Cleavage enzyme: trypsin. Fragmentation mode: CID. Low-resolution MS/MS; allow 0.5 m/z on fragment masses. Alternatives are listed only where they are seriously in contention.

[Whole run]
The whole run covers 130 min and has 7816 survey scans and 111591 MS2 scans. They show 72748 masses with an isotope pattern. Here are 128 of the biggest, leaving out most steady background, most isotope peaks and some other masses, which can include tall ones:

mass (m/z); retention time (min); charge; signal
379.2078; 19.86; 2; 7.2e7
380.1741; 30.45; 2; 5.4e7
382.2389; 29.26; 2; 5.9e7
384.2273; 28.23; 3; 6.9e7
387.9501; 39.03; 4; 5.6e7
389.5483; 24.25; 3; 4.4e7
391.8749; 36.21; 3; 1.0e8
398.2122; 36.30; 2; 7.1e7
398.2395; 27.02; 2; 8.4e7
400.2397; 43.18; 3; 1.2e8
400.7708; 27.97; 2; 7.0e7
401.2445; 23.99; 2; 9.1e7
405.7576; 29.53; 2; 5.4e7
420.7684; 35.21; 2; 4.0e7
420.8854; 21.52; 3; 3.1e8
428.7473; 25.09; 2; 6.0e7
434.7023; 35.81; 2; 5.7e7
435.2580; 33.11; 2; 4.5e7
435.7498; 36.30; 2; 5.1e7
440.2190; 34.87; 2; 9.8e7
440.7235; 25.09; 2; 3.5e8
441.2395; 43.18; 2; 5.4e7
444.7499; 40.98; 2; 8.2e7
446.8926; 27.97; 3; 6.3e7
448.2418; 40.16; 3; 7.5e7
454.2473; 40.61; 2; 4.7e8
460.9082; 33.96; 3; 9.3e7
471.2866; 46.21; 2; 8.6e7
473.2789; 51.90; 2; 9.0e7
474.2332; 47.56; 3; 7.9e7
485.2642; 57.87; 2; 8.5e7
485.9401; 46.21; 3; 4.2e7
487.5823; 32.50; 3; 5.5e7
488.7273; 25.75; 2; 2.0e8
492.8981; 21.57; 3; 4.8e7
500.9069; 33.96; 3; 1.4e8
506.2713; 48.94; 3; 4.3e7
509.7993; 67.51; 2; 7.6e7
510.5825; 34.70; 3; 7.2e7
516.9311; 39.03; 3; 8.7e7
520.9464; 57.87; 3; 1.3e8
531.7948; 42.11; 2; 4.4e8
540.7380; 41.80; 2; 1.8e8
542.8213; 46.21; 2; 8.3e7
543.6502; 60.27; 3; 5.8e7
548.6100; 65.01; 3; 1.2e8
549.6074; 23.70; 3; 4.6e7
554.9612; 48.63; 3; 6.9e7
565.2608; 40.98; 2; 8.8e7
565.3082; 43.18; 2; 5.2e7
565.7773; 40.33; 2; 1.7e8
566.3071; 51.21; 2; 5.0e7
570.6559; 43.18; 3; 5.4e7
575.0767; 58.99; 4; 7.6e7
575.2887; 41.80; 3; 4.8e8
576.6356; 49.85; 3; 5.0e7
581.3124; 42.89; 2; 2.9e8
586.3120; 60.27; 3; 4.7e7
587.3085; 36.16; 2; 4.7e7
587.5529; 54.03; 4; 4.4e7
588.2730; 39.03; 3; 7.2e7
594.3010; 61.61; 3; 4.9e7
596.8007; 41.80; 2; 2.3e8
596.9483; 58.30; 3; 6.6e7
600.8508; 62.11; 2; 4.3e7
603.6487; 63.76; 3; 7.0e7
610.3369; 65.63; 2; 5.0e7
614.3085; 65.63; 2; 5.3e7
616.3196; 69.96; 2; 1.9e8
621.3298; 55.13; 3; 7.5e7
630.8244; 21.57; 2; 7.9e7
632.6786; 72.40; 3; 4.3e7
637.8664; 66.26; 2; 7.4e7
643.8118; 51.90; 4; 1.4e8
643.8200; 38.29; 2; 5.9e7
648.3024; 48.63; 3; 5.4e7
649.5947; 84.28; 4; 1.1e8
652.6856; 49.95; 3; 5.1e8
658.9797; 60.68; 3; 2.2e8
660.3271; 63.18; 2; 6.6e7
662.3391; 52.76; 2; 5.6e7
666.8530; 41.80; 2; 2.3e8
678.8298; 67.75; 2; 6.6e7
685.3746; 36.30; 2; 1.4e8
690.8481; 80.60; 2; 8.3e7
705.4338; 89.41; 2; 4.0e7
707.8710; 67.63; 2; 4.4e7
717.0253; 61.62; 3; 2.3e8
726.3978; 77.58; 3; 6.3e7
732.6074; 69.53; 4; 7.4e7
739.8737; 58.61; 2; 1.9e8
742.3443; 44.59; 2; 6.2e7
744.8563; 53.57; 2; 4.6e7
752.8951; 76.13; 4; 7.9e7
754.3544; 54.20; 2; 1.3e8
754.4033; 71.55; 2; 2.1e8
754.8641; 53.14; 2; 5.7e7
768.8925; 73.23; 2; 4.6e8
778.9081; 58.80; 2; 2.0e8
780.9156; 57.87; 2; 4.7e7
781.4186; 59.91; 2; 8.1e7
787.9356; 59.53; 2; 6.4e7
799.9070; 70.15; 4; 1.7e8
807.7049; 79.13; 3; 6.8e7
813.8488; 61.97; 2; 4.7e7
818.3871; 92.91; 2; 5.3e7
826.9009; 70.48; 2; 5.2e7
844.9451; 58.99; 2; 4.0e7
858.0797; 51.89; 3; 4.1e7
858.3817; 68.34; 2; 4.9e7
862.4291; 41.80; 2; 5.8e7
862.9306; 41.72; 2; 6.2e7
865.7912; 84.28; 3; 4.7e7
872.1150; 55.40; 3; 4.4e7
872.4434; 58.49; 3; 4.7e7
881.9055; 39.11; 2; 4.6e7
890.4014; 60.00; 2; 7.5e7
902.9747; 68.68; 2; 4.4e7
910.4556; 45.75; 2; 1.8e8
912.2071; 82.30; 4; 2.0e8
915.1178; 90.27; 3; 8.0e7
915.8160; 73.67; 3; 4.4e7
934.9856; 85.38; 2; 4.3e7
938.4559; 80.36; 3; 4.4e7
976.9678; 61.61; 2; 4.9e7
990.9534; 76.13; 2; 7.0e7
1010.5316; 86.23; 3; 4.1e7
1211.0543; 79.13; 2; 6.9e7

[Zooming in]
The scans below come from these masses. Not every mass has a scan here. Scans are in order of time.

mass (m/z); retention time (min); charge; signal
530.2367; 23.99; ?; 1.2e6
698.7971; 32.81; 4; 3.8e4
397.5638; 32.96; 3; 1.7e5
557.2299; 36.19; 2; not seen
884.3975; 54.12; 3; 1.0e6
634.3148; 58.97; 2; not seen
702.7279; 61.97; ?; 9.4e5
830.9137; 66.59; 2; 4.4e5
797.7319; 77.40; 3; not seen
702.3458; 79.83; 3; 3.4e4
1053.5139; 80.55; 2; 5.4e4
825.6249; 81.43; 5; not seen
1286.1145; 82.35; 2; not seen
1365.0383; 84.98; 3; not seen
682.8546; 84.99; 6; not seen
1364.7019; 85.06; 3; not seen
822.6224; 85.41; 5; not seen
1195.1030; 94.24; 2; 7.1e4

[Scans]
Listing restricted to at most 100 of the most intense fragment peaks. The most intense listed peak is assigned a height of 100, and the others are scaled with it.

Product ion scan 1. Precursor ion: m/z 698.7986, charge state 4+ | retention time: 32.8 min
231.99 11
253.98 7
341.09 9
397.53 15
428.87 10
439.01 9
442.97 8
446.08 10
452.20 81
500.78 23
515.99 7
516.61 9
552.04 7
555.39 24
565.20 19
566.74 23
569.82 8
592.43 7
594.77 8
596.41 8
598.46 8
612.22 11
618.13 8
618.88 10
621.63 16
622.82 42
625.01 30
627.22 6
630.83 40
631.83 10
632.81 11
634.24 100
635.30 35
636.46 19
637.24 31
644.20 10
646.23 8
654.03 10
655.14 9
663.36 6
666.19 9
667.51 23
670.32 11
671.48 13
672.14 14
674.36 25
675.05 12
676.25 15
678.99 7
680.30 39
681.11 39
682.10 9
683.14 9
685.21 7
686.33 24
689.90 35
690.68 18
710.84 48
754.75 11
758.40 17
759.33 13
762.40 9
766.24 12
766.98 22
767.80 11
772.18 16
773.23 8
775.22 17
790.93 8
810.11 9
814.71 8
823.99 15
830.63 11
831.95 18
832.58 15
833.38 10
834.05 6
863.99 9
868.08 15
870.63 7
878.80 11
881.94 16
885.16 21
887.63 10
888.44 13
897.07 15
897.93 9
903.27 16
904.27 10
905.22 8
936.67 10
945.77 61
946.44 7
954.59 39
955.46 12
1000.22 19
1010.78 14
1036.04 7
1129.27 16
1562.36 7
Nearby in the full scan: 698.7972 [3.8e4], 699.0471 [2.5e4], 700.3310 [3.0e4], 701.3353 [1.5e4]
What each peak is: y2 231.99, y8 903.27, y8^2+ 452.20, y10^2+ 566.74, y12^2+ 710.84, y13^2+ 775.22, y14^2+ 832.58, y15^2+ 897.07, y15^3+ 598.46, y16^2+ 954.59, y17^2+ 1010.78, b2 253.98, b6 612.22, b7 772.18, b9 1000.22, b9^2+ 500.78, b10 1129.27, b10^2+ 565.20, b16^2+ 945.77, y5-H2O 618.13, a3 341.09, b5 or y14^3+ 555.39, b16^3+ or y11^2+ 630.83, b7 iso1 773.23, y8 iso1 904.27
Putative peptide: RPDGEGC(cam)IDENEC(cam)QTKPGIC(cam)EN(deam)GR [95%]

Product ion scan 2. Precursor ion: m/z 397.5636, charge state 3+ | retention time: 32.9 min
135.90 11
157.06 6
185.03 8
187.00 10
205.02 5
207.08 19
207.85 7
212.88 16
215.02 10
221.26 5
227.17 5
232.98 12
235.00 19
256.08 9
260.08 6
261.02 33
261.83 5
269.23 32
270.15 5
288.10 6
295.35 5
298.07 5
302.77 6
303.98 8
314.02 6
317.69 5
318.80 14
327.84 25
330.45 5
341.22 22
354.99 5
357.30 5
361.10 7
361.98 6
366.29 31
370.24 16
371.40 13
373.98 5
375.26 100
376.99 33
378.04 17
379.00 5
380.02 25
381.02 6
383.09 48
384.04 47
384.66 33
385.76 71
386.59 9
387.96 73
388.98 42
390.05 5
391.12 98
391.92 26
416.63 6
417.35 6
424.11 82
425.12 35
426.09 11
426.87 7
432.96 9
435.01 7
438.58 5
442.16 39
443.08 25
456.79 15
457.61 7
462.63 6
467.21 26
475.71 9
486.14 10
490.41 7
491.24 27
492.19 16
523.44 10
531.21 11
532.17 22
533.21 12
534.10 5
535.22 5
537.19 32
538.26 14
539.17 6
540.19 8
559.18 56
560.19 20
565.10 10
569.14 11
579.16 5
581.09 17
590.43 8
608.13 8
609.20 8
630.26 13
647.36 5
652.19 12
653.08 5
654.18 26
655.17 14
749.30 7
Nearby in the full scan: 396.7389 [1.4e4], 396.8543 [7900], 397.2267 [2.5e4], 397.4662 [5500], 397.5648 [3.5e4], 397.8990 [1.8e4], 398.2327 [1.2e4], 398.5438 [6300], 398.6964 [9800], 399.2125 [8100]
What each peak is: y2 261.02, y3 424.11, y4 537.19, y4^2+ 269.23, y5 652.19, y6^2+ 375.26, y9^2+ 532.17, b3 341.22, b4 442.16, b6 654.18, b6^2+ 327.84, b7^2+ 384.66, b8-H2O^2+ 456.79, immonium Y 135.90, y4 iso1 538.26, y5 iso1 653.08, b6 iso1 655.17
Putative peptide: KVLTPDLYNK [98%]

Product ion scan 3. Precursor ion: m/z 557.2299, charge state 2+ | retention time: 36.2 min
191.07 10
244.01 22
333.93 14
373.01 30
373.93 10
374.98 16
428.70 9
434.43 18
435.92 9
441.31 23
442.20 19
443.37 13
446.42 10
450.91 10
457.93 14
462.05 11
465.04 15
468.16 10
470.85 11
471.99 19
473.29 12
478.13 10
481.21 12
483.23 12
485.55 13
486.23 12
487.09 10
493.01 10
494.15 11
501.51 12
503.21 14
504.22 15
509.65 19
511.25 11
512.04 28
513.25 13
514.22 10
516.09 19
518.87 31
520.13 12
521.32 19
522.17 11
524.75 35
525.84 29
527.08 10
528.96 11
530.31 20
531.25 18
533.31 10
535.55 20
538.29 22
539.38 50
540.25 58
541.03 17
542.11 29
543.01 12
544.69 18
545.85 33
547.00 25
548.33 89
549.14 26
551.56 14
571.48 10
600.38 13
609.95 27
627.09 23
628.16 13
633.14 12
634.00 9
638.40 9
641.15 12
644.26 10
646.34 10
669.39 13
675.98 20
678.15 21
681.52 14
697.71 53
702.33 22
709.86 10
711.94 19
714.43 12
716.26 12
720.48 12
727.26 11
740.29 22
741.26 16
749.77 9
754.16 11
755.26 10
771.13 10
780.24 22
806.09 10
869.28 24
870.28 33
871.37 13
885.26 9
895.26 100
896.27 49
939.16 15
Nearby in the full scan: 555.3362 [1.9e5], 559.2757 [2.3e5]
What each peak is: y3 374.98, y4 504.22, y5 633.14, y6 780.24, y7 895.26, b3 333.93, b4 481.21, b8 939.16, a2 191.07, parent-H2O^2+ 548.33, y7 iso1 896.27
Putative peptide: SMDFEEAER [90%]

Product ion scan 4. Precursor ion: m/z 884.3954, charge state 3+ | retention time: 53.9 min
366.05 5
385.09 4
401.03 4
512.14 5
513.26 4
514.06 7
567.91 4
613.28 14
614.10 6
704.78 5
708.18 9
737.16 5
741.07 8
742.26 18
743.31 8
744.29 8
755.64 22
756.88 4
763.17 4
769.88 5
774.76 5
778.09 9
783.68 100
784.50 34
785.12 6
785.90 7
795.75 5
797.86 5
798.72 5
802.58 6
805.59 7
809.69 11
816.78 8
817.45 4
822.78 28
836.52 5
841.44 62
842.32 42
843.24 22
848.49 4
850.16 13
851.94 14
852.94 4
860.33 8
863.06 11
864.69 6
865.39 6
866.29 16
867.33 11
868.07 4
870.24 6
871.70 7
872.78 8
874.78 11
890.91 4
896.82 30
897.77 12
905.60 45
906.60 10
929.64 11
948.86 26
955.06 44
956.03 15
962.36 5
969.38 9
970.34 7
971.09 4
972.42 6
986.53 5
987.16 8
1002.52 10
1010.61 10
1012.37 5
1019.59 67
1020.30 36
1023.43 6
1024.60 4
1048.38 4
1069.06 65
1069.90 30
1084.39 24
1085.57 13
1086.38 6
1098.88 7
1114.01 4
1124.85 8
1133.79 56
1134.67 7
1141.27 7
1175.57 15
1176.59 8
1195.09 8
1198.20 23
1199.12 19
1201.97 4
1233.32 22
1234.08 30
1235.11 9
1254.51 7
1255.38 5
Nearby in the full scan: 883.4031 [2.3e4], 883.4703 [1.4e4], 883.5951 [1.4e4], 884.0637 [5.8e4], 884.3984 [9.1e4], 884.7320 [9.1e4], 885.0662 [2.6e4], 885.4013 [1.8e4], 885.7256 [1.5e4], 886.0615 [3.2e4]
What each peak is: y13^2+ 755.64, y14^2+ 783.68, y16^2+ 905.60, y17^2+ 955.06, y18^2+ 1019.59, y19^2+ 1069.06, y20^2+ 1133.79, y21^2+ 1198.20, y22^2+ 1233.32, y22^3+ 822.78, b4 385.09, b5 514.06, b6 613.28, b7 742.26, b9 969.38, b10 1084.39, b21^2+ 1175.57, y15^2+ or b8 841.44, b6 iso1 614.10, b7 iso1 743.31, b10 iso1 1085.57
Putative peptide: ALAEEVEVQDGPNDDGEMFM(ox)RPGK as its M+1 isotope [90%]

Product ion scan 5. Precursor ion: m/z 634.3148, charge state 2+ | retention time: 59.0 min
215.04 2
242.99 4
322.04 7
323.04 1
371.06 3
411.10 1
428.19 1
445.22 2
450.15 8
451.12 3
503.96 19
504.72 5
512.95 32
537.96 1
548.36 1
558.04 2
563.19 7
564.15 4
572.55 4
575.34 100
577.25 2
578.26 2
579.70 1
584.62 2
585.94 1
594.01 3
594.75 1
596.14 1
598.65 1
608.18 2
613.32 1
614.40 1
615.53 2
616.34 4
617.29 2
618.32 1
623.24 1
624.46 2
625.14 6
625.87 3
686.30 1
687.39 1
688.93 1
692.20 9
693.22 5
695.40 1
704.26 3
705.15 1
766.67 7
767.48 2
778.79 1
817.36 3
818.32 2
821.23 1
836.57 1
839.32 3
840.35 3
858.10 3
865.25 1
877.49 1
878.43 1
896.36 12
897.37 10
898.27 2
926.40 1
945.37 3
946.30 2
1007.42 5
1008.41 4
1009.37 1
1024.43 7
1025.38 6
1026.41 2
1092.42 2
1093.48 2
What each peak is: y2 322.04, y3 450.15, y4 563.19, y5 692.20, y6 839.32, y7 896.36, y8 1024.43, y8^2+ 512.95, y9^2+ 577.25, b2 242.99, b3 371.06, b5 575.34, b6 704.26, b7 817.36, b8 945.37, y8-NH3 1007.42, y8-H2O^2+ 503.96, y3 iso1 451.12, y5 iso1 693.22, b6 iso1 705.15, b7 iso1 818.32, b8 iso1 946.30, y8-NH3 iso1 1008.41
Putative peptide: LEQGFELQFR as its M+1 isotope [50%] or LEQGFELQ(deam)FR [40%]
Deamidation and a 13C precursor both add about 1 Da.

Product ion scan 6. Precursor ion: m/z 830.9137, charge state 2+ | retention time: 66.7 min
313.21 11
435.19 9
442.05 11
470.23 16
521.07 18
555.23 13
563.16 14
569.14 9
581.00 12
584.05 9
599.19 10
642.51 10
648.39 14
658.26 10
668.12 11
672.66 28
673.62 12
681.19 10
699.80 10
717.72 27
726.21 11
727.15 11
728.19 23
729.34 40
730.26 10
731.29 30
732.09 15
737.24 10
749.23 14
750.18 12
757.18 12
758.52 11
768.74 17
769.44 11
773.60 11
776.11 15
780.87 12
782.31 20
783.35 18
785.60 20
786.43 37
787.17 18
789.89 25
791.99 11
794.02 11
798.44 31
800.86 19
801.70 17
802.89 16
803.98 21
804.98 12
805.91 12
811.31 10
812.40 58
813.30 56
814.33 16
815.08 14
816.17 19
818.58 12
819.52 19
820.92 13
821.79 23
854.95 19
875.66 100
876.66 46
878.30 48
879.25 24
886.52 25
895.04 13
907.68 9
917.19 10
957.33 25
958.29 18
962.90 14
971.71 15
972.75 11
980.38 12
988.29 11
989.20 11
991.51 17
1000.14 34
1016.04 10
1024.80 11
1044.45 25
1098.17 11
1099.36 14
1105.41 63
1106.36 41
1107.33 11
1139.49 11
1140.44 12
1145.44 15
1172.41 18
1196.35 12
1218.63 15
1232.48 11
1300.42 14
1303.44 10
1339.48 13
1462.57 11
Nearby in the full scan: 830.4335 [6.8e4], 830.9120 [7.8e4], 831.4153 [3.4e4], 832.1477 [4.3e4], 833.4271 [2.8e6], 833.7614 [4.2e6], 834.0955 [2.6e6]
What each peak is: y3 435.19, y4 563.16, y5 726.21, y6 886.52, y7 957.33, y8 1044.45, y9 1145.44, y10 1232.48, y11 1303.44, b12 1339.48, b6-H2O 599.19, parent-H2O^2+ 821.79, y7 iso1 958.29
Putative peptide: LLMASTSAC(cam)YQLFR [90%]

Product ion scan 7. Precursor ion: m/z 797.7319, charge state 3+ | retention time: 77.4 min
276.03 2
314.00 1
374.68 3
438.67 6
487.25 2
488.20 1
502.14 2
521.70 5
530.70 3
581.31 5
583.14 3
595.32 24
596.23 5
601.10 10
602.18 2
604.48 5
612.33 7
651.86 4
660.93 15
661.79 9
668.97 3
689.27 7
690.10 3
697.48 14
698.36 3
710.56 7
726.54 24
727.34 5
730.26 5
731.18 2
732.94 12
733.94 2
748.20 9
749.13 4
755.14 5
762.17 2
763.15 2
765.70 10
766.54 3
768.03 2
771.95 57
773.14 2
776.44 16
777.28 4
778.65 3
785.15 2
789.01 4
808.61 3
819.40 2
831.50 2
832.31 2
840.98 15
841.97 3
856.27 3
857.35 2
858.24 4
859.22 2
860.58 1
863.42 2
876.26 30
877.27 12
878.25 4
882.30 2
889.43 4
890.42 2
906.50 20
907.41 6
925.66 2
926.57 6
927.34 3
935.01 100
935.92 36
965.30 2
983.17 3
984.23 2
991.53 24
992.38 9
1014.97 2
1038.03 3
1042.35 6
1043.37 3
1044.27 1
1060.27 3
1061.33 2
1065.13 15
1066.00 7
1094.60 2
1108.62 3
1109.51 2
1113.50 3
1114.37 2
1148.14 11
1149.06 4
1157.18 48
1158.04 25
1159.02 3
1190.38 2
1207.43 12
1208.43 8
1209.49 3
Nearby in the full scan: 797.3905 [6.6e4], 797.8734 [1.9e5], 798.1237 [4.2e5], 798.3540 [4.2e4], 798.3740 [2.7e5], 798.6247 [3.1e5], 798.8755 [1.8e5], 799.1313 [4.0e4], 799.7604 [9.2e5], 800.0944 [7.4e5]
What each peak is: no ion series assigned
Putative peptide: no confident match

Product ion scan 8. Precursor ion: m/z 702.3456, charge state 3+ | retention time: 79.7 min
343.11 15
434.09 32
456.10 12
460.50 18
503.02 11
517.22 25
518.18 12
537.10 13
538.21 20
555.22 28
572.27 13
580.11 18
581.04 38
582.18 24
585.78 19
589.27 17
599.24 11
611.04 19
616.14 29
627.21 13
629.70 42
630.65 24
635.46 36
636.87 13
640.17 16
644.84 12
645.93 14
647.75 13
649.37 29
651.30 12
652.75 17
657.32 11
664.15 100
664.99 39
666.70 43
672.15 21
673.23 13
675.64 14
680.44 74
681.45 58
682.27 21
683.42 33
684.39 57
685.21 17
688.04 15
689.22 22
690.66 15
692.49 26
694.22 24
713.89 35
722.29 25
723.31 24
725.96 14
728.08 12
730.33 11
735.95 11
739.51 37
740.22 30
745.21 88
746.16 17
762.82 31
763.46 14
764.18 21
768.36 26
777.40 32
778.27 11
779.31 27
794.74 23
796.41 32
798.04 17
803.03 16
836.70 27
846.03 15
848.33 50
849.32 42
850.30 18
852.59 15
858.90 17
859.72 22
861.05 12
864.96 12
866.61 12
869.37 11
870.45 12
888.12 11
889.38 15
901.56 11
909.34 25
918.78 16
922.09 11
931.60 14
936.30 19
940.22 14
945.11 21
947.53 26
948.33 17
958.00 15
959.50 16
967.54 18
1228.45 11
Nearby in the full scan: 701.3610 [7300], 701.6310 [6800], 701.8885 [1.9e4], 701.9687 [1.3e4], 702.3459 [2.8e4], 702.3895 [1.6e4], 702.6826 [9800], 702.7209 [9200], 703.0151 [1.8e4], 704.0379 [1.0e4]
What each peak is: y4 434.09, y5 581.04, y7 779.31, y16^2+ 858.90, b5 503.02, b6 616.14, b11^2+ 585.78, b13^2+ 664.15, b15^2+ 762.82, b17^2+ 864.96, y6 or y13^2+ 680.44, b7 or y14^2+ 745.21
Putative peptide: GMSLNLEPDNVGVVVFGN(deam)DK [40%] or GMSLNLEPDN(deam)VGVVVFGNDK [5%]
Same sequence; the site is what is uncertain.

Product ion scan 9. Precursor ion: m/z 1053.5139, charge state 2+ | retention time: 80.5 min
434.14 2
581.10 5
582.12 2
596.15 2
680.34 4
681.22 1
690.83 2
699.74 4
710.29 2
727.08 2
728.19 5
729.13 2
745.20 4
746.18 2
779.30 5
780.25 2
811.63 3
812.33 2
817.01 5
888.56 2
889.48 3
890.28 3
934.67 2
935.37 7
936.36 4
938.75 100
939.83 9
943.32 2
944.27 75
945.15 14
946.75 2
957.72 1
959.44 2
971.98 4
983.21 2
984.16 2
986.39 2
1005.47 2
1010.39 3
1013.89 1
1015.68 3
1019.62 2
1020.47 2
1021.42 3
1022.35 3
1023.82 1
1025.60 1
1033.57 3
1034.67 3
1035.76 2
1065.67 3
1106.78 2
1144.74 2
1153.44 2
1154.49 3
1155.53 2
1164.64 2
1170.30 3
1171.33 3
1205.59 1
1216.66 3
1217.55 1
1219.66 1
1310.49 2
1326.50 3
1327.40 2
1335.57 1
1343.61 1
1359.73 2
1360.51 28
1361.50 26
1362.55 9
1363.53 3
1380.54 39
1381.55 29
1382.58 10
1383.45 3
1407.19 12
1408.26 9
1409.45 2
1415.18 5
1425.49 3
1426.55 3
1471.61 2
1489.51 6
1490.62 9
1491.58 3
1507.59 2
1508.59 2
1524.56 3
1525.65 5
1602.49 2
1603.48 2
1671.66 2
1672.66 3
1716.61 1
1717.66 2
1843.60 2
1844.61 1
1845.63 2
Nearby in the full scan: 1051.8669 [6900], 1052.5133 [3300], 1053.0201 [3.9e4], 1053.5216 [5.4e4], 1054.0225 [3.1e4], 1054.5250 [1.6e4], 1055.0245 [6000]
What each peak is: y5 581.10, y6 680.34, y7 779.30, y9 935.37, y14 1490.62, b7 745.20, b11 1171.33, b14 1426.55, b15 1525.65, b16 1672.66, b7-NH3 728.19, b11-H2O 1153.44, b11-NH3 1154.49, b13-NH3 1310.49, b15-H2O 1507.59, y5 iso1 582.12, y6 iso1 681.22, b7-NH3 iso1 729.13, b7 iso1 746.18, y7 iso1 780.25, y9 iso1 936.36, b11-NH3 iso1 1155.53, y14 iso1 1491.58
Putative peptide: GMSLNLEPDN(deam)VGVVVFGN(deam)DK [55%] or GMSLN(deam)LEPDNVGVVVFGN(deam)DK [35%]
Same sequence; the site is what is uncertain.

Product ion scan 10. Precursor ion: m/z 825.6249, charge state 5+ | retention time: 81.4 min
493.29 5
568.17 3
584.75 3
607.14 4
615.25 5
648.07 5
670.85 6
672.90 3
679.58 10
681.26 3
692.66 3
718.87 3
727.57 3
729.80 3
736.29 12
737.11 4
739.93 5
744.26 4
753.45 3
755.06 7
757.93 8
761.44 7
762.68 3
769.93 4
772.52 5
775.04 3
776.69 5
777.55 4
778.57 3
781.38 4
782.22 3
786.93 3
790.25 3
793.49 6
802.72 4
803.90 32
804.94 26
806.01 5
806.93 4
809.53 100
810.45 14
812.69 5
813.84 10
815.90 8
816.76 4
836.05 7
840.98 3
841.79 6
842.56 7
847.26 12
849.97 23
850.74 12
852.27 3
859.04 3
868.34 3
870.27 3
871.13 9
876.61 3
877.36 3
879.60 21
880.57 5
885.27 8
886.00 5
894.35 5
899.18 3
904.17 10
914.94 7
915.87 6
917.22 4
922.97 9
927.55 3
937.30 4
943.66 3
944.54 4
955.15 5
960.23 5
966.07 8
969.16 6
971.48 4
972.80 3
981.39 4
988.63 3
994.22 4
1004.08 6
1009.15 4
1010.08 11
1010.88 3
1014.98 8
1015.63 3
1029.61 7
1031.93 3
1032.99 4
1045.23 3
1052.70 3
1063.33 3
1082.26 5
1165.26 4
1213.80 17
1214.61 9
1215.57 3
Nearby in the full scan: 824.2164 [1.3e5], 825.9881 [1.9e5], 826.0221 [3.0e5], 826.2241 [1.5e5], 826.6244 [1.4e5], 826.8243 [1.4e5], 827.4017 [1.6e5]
What each peak is: y21^2+ 1213.80, y21^3+ 809.53, y22^3+ 847.26, y23^3+ 885.27, y24^3+ 922.97, y25^3+ 966.07, b5 568.17, b13^2+ 736.29, b15^2+ 849.97, y21-H2O^3+ or y21-NH3^3+ 803.90
Putative peptide: HLEGMSDQAIM(ox)ELNLPTGIPIVYELDQNLKPTKPM(ox)R [65%] or HLEGM(ox)SDQAIMELNLPTGIPIVYELDQNLKPTKPM(ox)R [20%]
Same sequence; the site is what is uncertain.

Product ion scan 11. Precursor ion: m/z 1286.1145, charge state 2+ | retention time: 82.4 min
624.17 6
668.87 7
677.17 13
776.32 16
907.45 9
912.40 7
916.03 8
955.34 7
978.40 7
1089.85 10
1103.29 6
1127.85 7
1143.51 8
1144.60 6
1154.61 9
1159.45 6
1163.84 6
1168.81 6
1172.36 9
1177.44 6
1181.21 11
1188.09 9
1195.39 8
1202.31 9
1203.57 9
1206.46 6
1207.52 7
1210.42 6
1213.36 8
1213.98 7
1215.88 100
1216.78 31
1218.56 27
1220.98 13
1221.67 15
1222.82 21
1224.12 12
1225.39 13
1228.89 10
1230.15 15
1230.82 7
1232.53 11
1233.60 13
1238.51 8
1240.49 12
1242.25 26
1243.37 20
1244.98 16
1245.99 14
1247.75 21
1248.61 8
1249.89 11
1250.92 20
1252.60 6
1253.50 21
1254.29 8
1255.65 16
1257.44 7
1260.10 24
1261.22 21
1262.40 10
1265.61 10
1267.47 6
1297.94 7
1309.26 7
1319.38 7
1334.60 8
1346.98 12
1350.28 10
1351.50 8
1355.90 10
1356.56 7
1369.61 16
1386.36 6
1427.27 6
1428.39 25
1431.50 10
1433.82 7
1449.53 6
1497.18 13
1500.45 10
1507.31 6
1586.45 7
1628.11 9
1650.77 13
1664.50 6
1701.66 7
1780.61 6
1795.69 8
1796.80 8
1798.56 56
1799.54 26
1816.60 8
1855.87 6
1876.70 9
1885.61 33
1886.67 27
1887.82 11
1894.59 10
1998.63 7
What each peak is: y6 677.17, y7 776.32, y8 907.45, y9 978.40, y11 1242.25, y13 1428.39, y16 1701.66, y17 1798.56, y18 1885.61, y19 1998.63, y22^2+ 1163.84, b11 1143.51, b16 1664.50, b17 1795.69, b18 1894.59, y11-NH3 1225.39, y17-H2O 1780.61, b18-H2O 1876.70, b11 iso1 1144.60, y11 iso1 1243.37, b17 iso1 1796.80, y17 iso1 1799.54, y18 iso1 1886.67
Putative peptide: LMLQSISPSDAGEYTAMVGQLECK [90%]

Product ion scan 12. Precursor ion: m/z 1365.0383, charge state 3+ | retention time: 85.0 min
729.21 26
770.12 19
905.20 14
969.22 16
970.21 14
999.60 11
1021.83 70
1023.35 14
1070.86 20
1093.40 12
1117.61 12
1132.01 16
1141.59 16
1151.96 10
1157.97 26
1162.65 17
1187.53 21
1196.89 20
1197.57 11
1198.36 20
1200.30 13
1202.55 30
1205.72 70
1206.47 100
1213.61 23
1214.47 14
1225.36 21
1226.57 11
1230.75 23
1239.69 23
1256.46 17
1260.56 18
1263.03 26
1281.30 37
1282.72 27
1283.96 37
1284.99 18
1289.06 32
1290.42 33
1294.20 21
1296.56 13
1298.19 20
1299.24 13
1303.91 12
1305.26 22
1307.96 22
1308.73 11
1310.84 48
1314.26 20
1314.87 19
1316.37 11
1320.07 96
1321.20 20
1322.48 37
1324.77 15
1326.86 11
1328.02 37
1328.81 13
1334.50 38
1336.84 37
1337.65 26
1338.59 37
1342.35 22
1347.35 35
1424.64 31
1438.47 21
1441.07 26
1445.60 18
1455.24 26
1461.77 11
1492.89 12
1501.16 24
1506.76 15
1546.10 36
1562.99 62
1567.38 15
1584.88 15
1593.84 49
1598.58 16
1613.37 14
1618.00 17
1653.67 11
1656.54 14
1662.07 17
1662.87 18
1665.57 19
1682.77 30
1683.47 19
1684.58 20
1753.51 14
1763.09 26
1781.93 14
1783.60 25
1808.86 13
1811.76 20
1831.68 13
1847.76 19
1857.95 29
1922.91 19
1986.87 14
What each peak is: y6 729.21, y20^2+ 1157.97, y21^2+ 1206.47, y22^2+ 1263.03, y23^2+ 1320.07, y27^2+ 1562.99, y28^2+ 1598.58, b7 770.12, b24^2+ 1326.86, b32^2+ 1781.93, b9 or b18^2+ 969.22, y10 or b11 1213.61, y25^2+ or b26^2+ 1441.07, b15 or b30^2+ 1682.77
Putative peptide: HLEGMSDQAIMELNLPTGIPIVYELDQN(deam)LKPTKPMR [50%] or HLEGMSDQAIMELNLPTGIPIVYELDQ(deam)NLKPTKPMR [20%] or HLEGMSDQAIMELNLPTGIPIVYELDQNLKPTKPMR as its M+1 isotope [10%] or HLEGMSDQAIMELN(deam)LPTGIPIVYELDQNLKPTKPMR [5%]

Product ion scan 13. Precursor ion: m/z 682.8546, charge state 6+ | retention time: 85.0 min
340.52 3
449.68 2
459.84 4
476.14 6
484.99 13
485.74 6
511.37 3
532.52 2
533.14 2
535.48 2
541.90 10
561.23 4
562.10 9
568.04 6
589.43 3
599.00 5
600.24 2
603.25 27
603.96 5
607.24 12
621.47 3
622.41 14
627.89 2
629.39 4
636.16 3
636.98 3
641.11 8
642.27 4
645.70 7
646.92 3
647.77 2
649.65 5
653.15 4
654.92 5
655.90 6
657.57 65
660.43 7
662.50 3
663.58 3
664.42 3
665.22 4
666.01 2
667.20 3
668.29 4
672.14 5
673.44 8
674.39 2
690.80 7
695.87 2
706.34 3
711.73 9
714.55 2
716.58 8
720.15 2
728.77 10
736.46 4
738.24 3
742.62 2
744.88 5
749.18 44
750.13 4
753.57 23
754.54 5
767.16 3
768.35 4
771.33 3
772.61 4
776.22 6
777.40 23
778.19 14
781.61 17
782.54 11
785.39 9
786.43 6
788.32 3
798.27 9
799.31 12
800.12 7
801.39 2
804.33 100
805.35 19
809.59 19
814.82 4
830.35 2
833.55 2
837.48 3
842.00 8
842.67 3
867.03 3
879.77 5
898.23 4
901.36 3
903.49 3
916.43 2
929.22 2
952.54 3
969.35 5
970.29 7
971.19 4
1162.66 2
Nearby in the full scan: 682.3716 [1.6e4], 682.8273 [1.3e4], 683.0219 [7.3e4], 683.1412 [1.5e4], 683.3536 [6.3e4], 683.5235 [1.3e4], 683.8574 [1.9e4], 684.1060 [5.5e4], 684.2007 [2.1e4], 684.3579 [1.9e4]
What each peak is: y21^3+ 804.33, b10^2+ 541.90, b13^2+ 728.77, b11^2+ or y10^2+ 607.24, b14^2+ or y13^2+ 785.39, b15^2+ or y22^3+ 842.00
Putative peptide: HLEGMSDQAIMELNLPTGIPIVYELDQNLKPTKPMR [90%]

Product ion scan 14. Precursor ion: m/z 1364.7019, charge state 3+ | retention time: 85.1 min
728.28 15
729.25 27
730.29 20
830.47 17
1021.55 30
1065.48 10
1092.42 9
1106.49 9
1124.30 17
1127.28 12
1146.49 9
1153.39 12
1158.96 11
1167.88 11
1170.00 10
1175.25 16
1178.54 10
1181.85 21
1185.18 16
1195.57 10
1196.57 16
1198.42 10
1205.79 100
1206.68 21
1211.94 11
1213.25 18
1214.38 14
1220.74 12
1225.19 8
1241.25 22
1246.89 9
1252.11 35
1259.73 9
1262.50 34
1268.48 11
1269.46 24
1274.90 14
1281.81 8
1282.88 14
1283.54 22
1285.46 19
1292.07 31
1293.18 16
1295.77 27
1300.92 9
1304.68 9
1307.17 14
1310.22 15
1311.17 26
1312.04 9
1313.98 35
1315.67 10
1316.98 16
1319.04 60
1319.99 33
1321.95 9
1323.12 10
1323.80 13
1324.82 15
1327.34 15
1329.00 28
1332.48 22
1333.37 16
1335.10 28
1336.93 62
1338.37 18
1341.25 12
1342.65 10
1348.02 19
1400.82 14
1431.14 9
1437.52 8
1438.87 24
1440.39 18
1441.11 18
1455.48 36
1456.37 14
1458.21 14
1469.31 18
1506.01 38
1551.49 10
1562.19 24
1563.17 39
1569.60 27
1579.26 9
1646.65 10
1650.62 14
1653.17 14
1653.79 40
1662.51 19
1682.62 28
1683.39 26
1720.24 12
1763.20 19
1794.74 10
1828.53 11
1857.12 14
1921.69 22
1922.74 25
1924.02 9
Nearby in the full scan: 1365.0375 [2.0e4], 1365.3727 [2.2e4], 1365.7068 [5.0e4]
What each peak is: y6 729.25, y17^2+ 1021.55, y19^2+ 1106.49, y21^2+ 1205.79, y23^2+ 1319.04, y26^2+ 1506.01, y32^2+ 1828.53, y33^2+ 1857.12, b13 1455.48, b13^2+ 728.28, b14 1569.60, b15 1682.62, b26^2+ 1441.11, y10-NH3 1195.57, b13-H2O 1437.52, b23^2+ or y22^2+ 1262.50, y27^2+ or b28^2+ 1562.19, b13 iso1 1456.37
Putative peptide: HLEGMSDQAIMELNLPTGIPIVYELDQNLKPTKPMR [99%]

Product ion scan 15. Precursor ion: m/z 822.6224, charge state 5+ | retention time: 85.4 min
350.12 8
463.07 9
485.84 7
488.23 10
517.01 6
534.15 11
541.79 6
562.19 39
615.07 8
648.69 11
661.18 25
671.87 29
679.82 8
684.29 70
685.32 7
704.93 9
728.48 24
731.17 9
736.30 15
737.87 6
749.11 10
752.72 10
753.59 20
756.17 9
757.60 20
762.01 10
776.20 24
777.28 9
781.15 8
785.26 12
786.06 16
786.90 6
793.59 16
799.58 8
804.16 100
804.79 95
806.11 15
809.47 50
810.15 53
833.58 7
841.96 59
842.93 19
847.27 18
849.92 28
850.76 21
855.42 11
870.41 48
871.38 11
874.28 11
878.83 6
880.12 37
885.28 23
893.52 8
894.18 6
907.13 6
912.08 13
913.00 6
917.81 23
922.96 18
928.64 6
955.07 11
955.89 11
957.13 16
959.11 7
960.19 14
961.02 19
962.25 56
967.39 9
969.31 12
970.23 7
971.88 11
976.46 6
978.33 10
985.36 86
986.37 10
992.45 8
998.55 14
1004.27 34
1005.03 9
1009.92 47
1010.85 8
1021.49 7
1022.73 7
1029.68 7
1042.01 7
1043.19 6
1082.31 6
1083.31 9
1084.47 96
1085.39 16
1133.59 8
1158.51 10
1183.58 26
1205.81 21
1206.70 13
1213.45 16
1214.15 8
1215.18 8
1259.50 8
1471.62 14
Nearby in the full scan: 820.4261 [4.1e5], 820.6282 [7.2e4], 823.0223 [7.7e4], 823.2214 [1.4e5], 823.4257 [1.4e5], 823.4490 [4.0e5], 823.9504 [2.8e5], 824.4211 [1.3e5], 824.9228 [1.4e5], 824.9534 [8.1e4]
What each peak is: y9 1084.47, y17^2+ 1021.49, y21^2+ 1205.81, y21^3+ 804.16, y22^3+ 841.96, y23^3+ 880.12, y24^3+ 917.81, y26^3+ 1009.92, b9 969.31, b10^2+ 541.79, b12^2+ 679.82, b13 1471.62, b13^2+ 736.30, b14^2+ 793.59, b15^2+ 849.92, b9 iso1 970.23, y9 iso1 1085.39
Putative peptide: HLEGMSDQAIM(ox)ELNLPTGIPIVYELDQNLKPTKPMR as its M+1 isotope [25%] or HLEGMSDQAIM(ox)ELNLPTGIPIVYELDQN(deam)LKPTKPMR [5%] or HLEGM(ox)SDQAIMELN(deam)LPTGIPIVYELDQNLKPTKPMR [5%]

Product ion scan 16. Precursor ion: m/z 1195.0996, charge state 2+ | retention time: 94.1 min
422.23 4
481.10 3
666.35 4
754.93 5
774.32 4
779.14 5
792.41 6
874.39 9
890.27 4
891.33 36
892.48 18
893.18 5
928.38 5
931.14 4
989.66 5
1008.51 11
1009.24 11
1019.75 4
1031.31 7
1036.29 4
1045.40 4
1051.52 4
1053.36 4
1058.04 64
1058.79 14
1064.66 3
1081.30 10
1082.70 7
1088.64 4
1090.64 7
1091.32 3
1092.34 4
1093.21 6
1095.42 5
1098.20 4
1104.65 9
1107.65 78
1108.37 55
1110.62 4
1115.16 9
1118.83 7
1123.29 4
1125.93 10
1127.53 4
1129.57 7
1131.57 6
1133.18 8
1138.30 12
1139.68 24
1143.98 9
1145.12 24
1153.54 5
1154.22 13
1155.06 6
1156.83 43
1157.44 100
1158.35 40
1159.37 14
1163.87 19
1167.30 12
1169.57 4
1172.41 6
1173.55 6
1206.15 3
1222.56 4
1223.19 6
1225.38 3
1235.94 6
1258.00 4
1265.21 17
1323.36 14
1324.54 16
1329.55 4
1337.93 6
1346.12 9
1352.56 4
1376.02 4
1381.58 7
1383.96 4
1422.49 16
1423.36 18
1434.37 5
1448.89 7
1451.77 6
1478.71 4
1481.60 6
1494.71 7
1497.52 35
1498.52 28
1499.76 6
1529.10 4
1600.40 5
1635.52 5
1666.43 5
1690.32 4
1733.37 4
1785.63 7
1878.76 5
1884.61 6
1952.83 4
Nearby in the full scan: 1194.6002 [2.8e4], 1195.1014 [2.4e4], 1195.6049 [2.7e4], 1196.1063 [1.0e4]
What each peak is: y9 890.27, y12 1329.55, y14 1497.52, y18 1952.83, b8 792.41, b9 891.33, b12 1222.56, b8-H2O 774.32, b9-NH3 874.39, b14-NH3 1481.60, b9 iso1 892.48
Putative peptide: GPAPLNLEVPAYEFTSDDVVVVG as its M+1 isotope [40%]

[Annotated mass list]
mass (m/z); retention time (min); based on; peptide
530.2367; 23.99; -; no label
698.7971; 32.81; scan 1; RPDGEGC(cam)IDENEC(cam)QTKPGIC(cam)EN(deam)GR
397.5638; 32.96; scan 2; KVLTPDLYNK
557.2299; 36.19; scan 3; SMDFEEAER
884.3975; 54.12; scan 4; ALAEEVEVQDGPNDDGEMFM(ox)RPGK as its M+1 isotope
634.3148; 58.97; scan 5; LEQGFELQFR as its M+1 isotope (uncertain)
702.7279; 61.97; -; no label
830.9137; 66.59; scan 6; LLMASTSAC(cam)YQLFR
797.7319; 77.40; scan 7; no label
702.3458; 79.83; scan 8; GMSLNLEPDNVGVVVFGN(deam)DK (only a guess)
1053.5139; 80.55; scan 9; GMSLNLEPDN(deam)VGVVVFGN(deam)DK (site uncertain)
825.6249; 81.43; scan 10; HLEGMSDQAIM(ox)ELNLPTGIPIVYELDQNLKPTKPM(ox)R (site uncertain)
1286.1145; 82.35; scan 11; LMLQSISPSDAGEYTAMVGQLECK
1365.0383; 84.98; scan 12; HLEGMSDQAIMELNLPTGIPIVYELDQN(deam)LKPTKPMR (modification uncertain)
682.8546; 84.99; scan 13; HLEGMSDQAIMELNLPTGIPIVYELDQNLKPTKPMR
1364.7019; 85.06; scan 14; HLEGMSDQAIMELNLPTGIPIVYELDQNLKPTKPMR
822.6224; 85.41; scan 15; HLEGMSDQAIM(ox)ELNLPTGIPIVYELDQNLKPTKPMR as its M+1 isotope (only a guess)
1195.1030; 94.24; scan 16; GPAPLNLEVPAYEFTSDDVVVVG as its M+1 isotope (only a guess)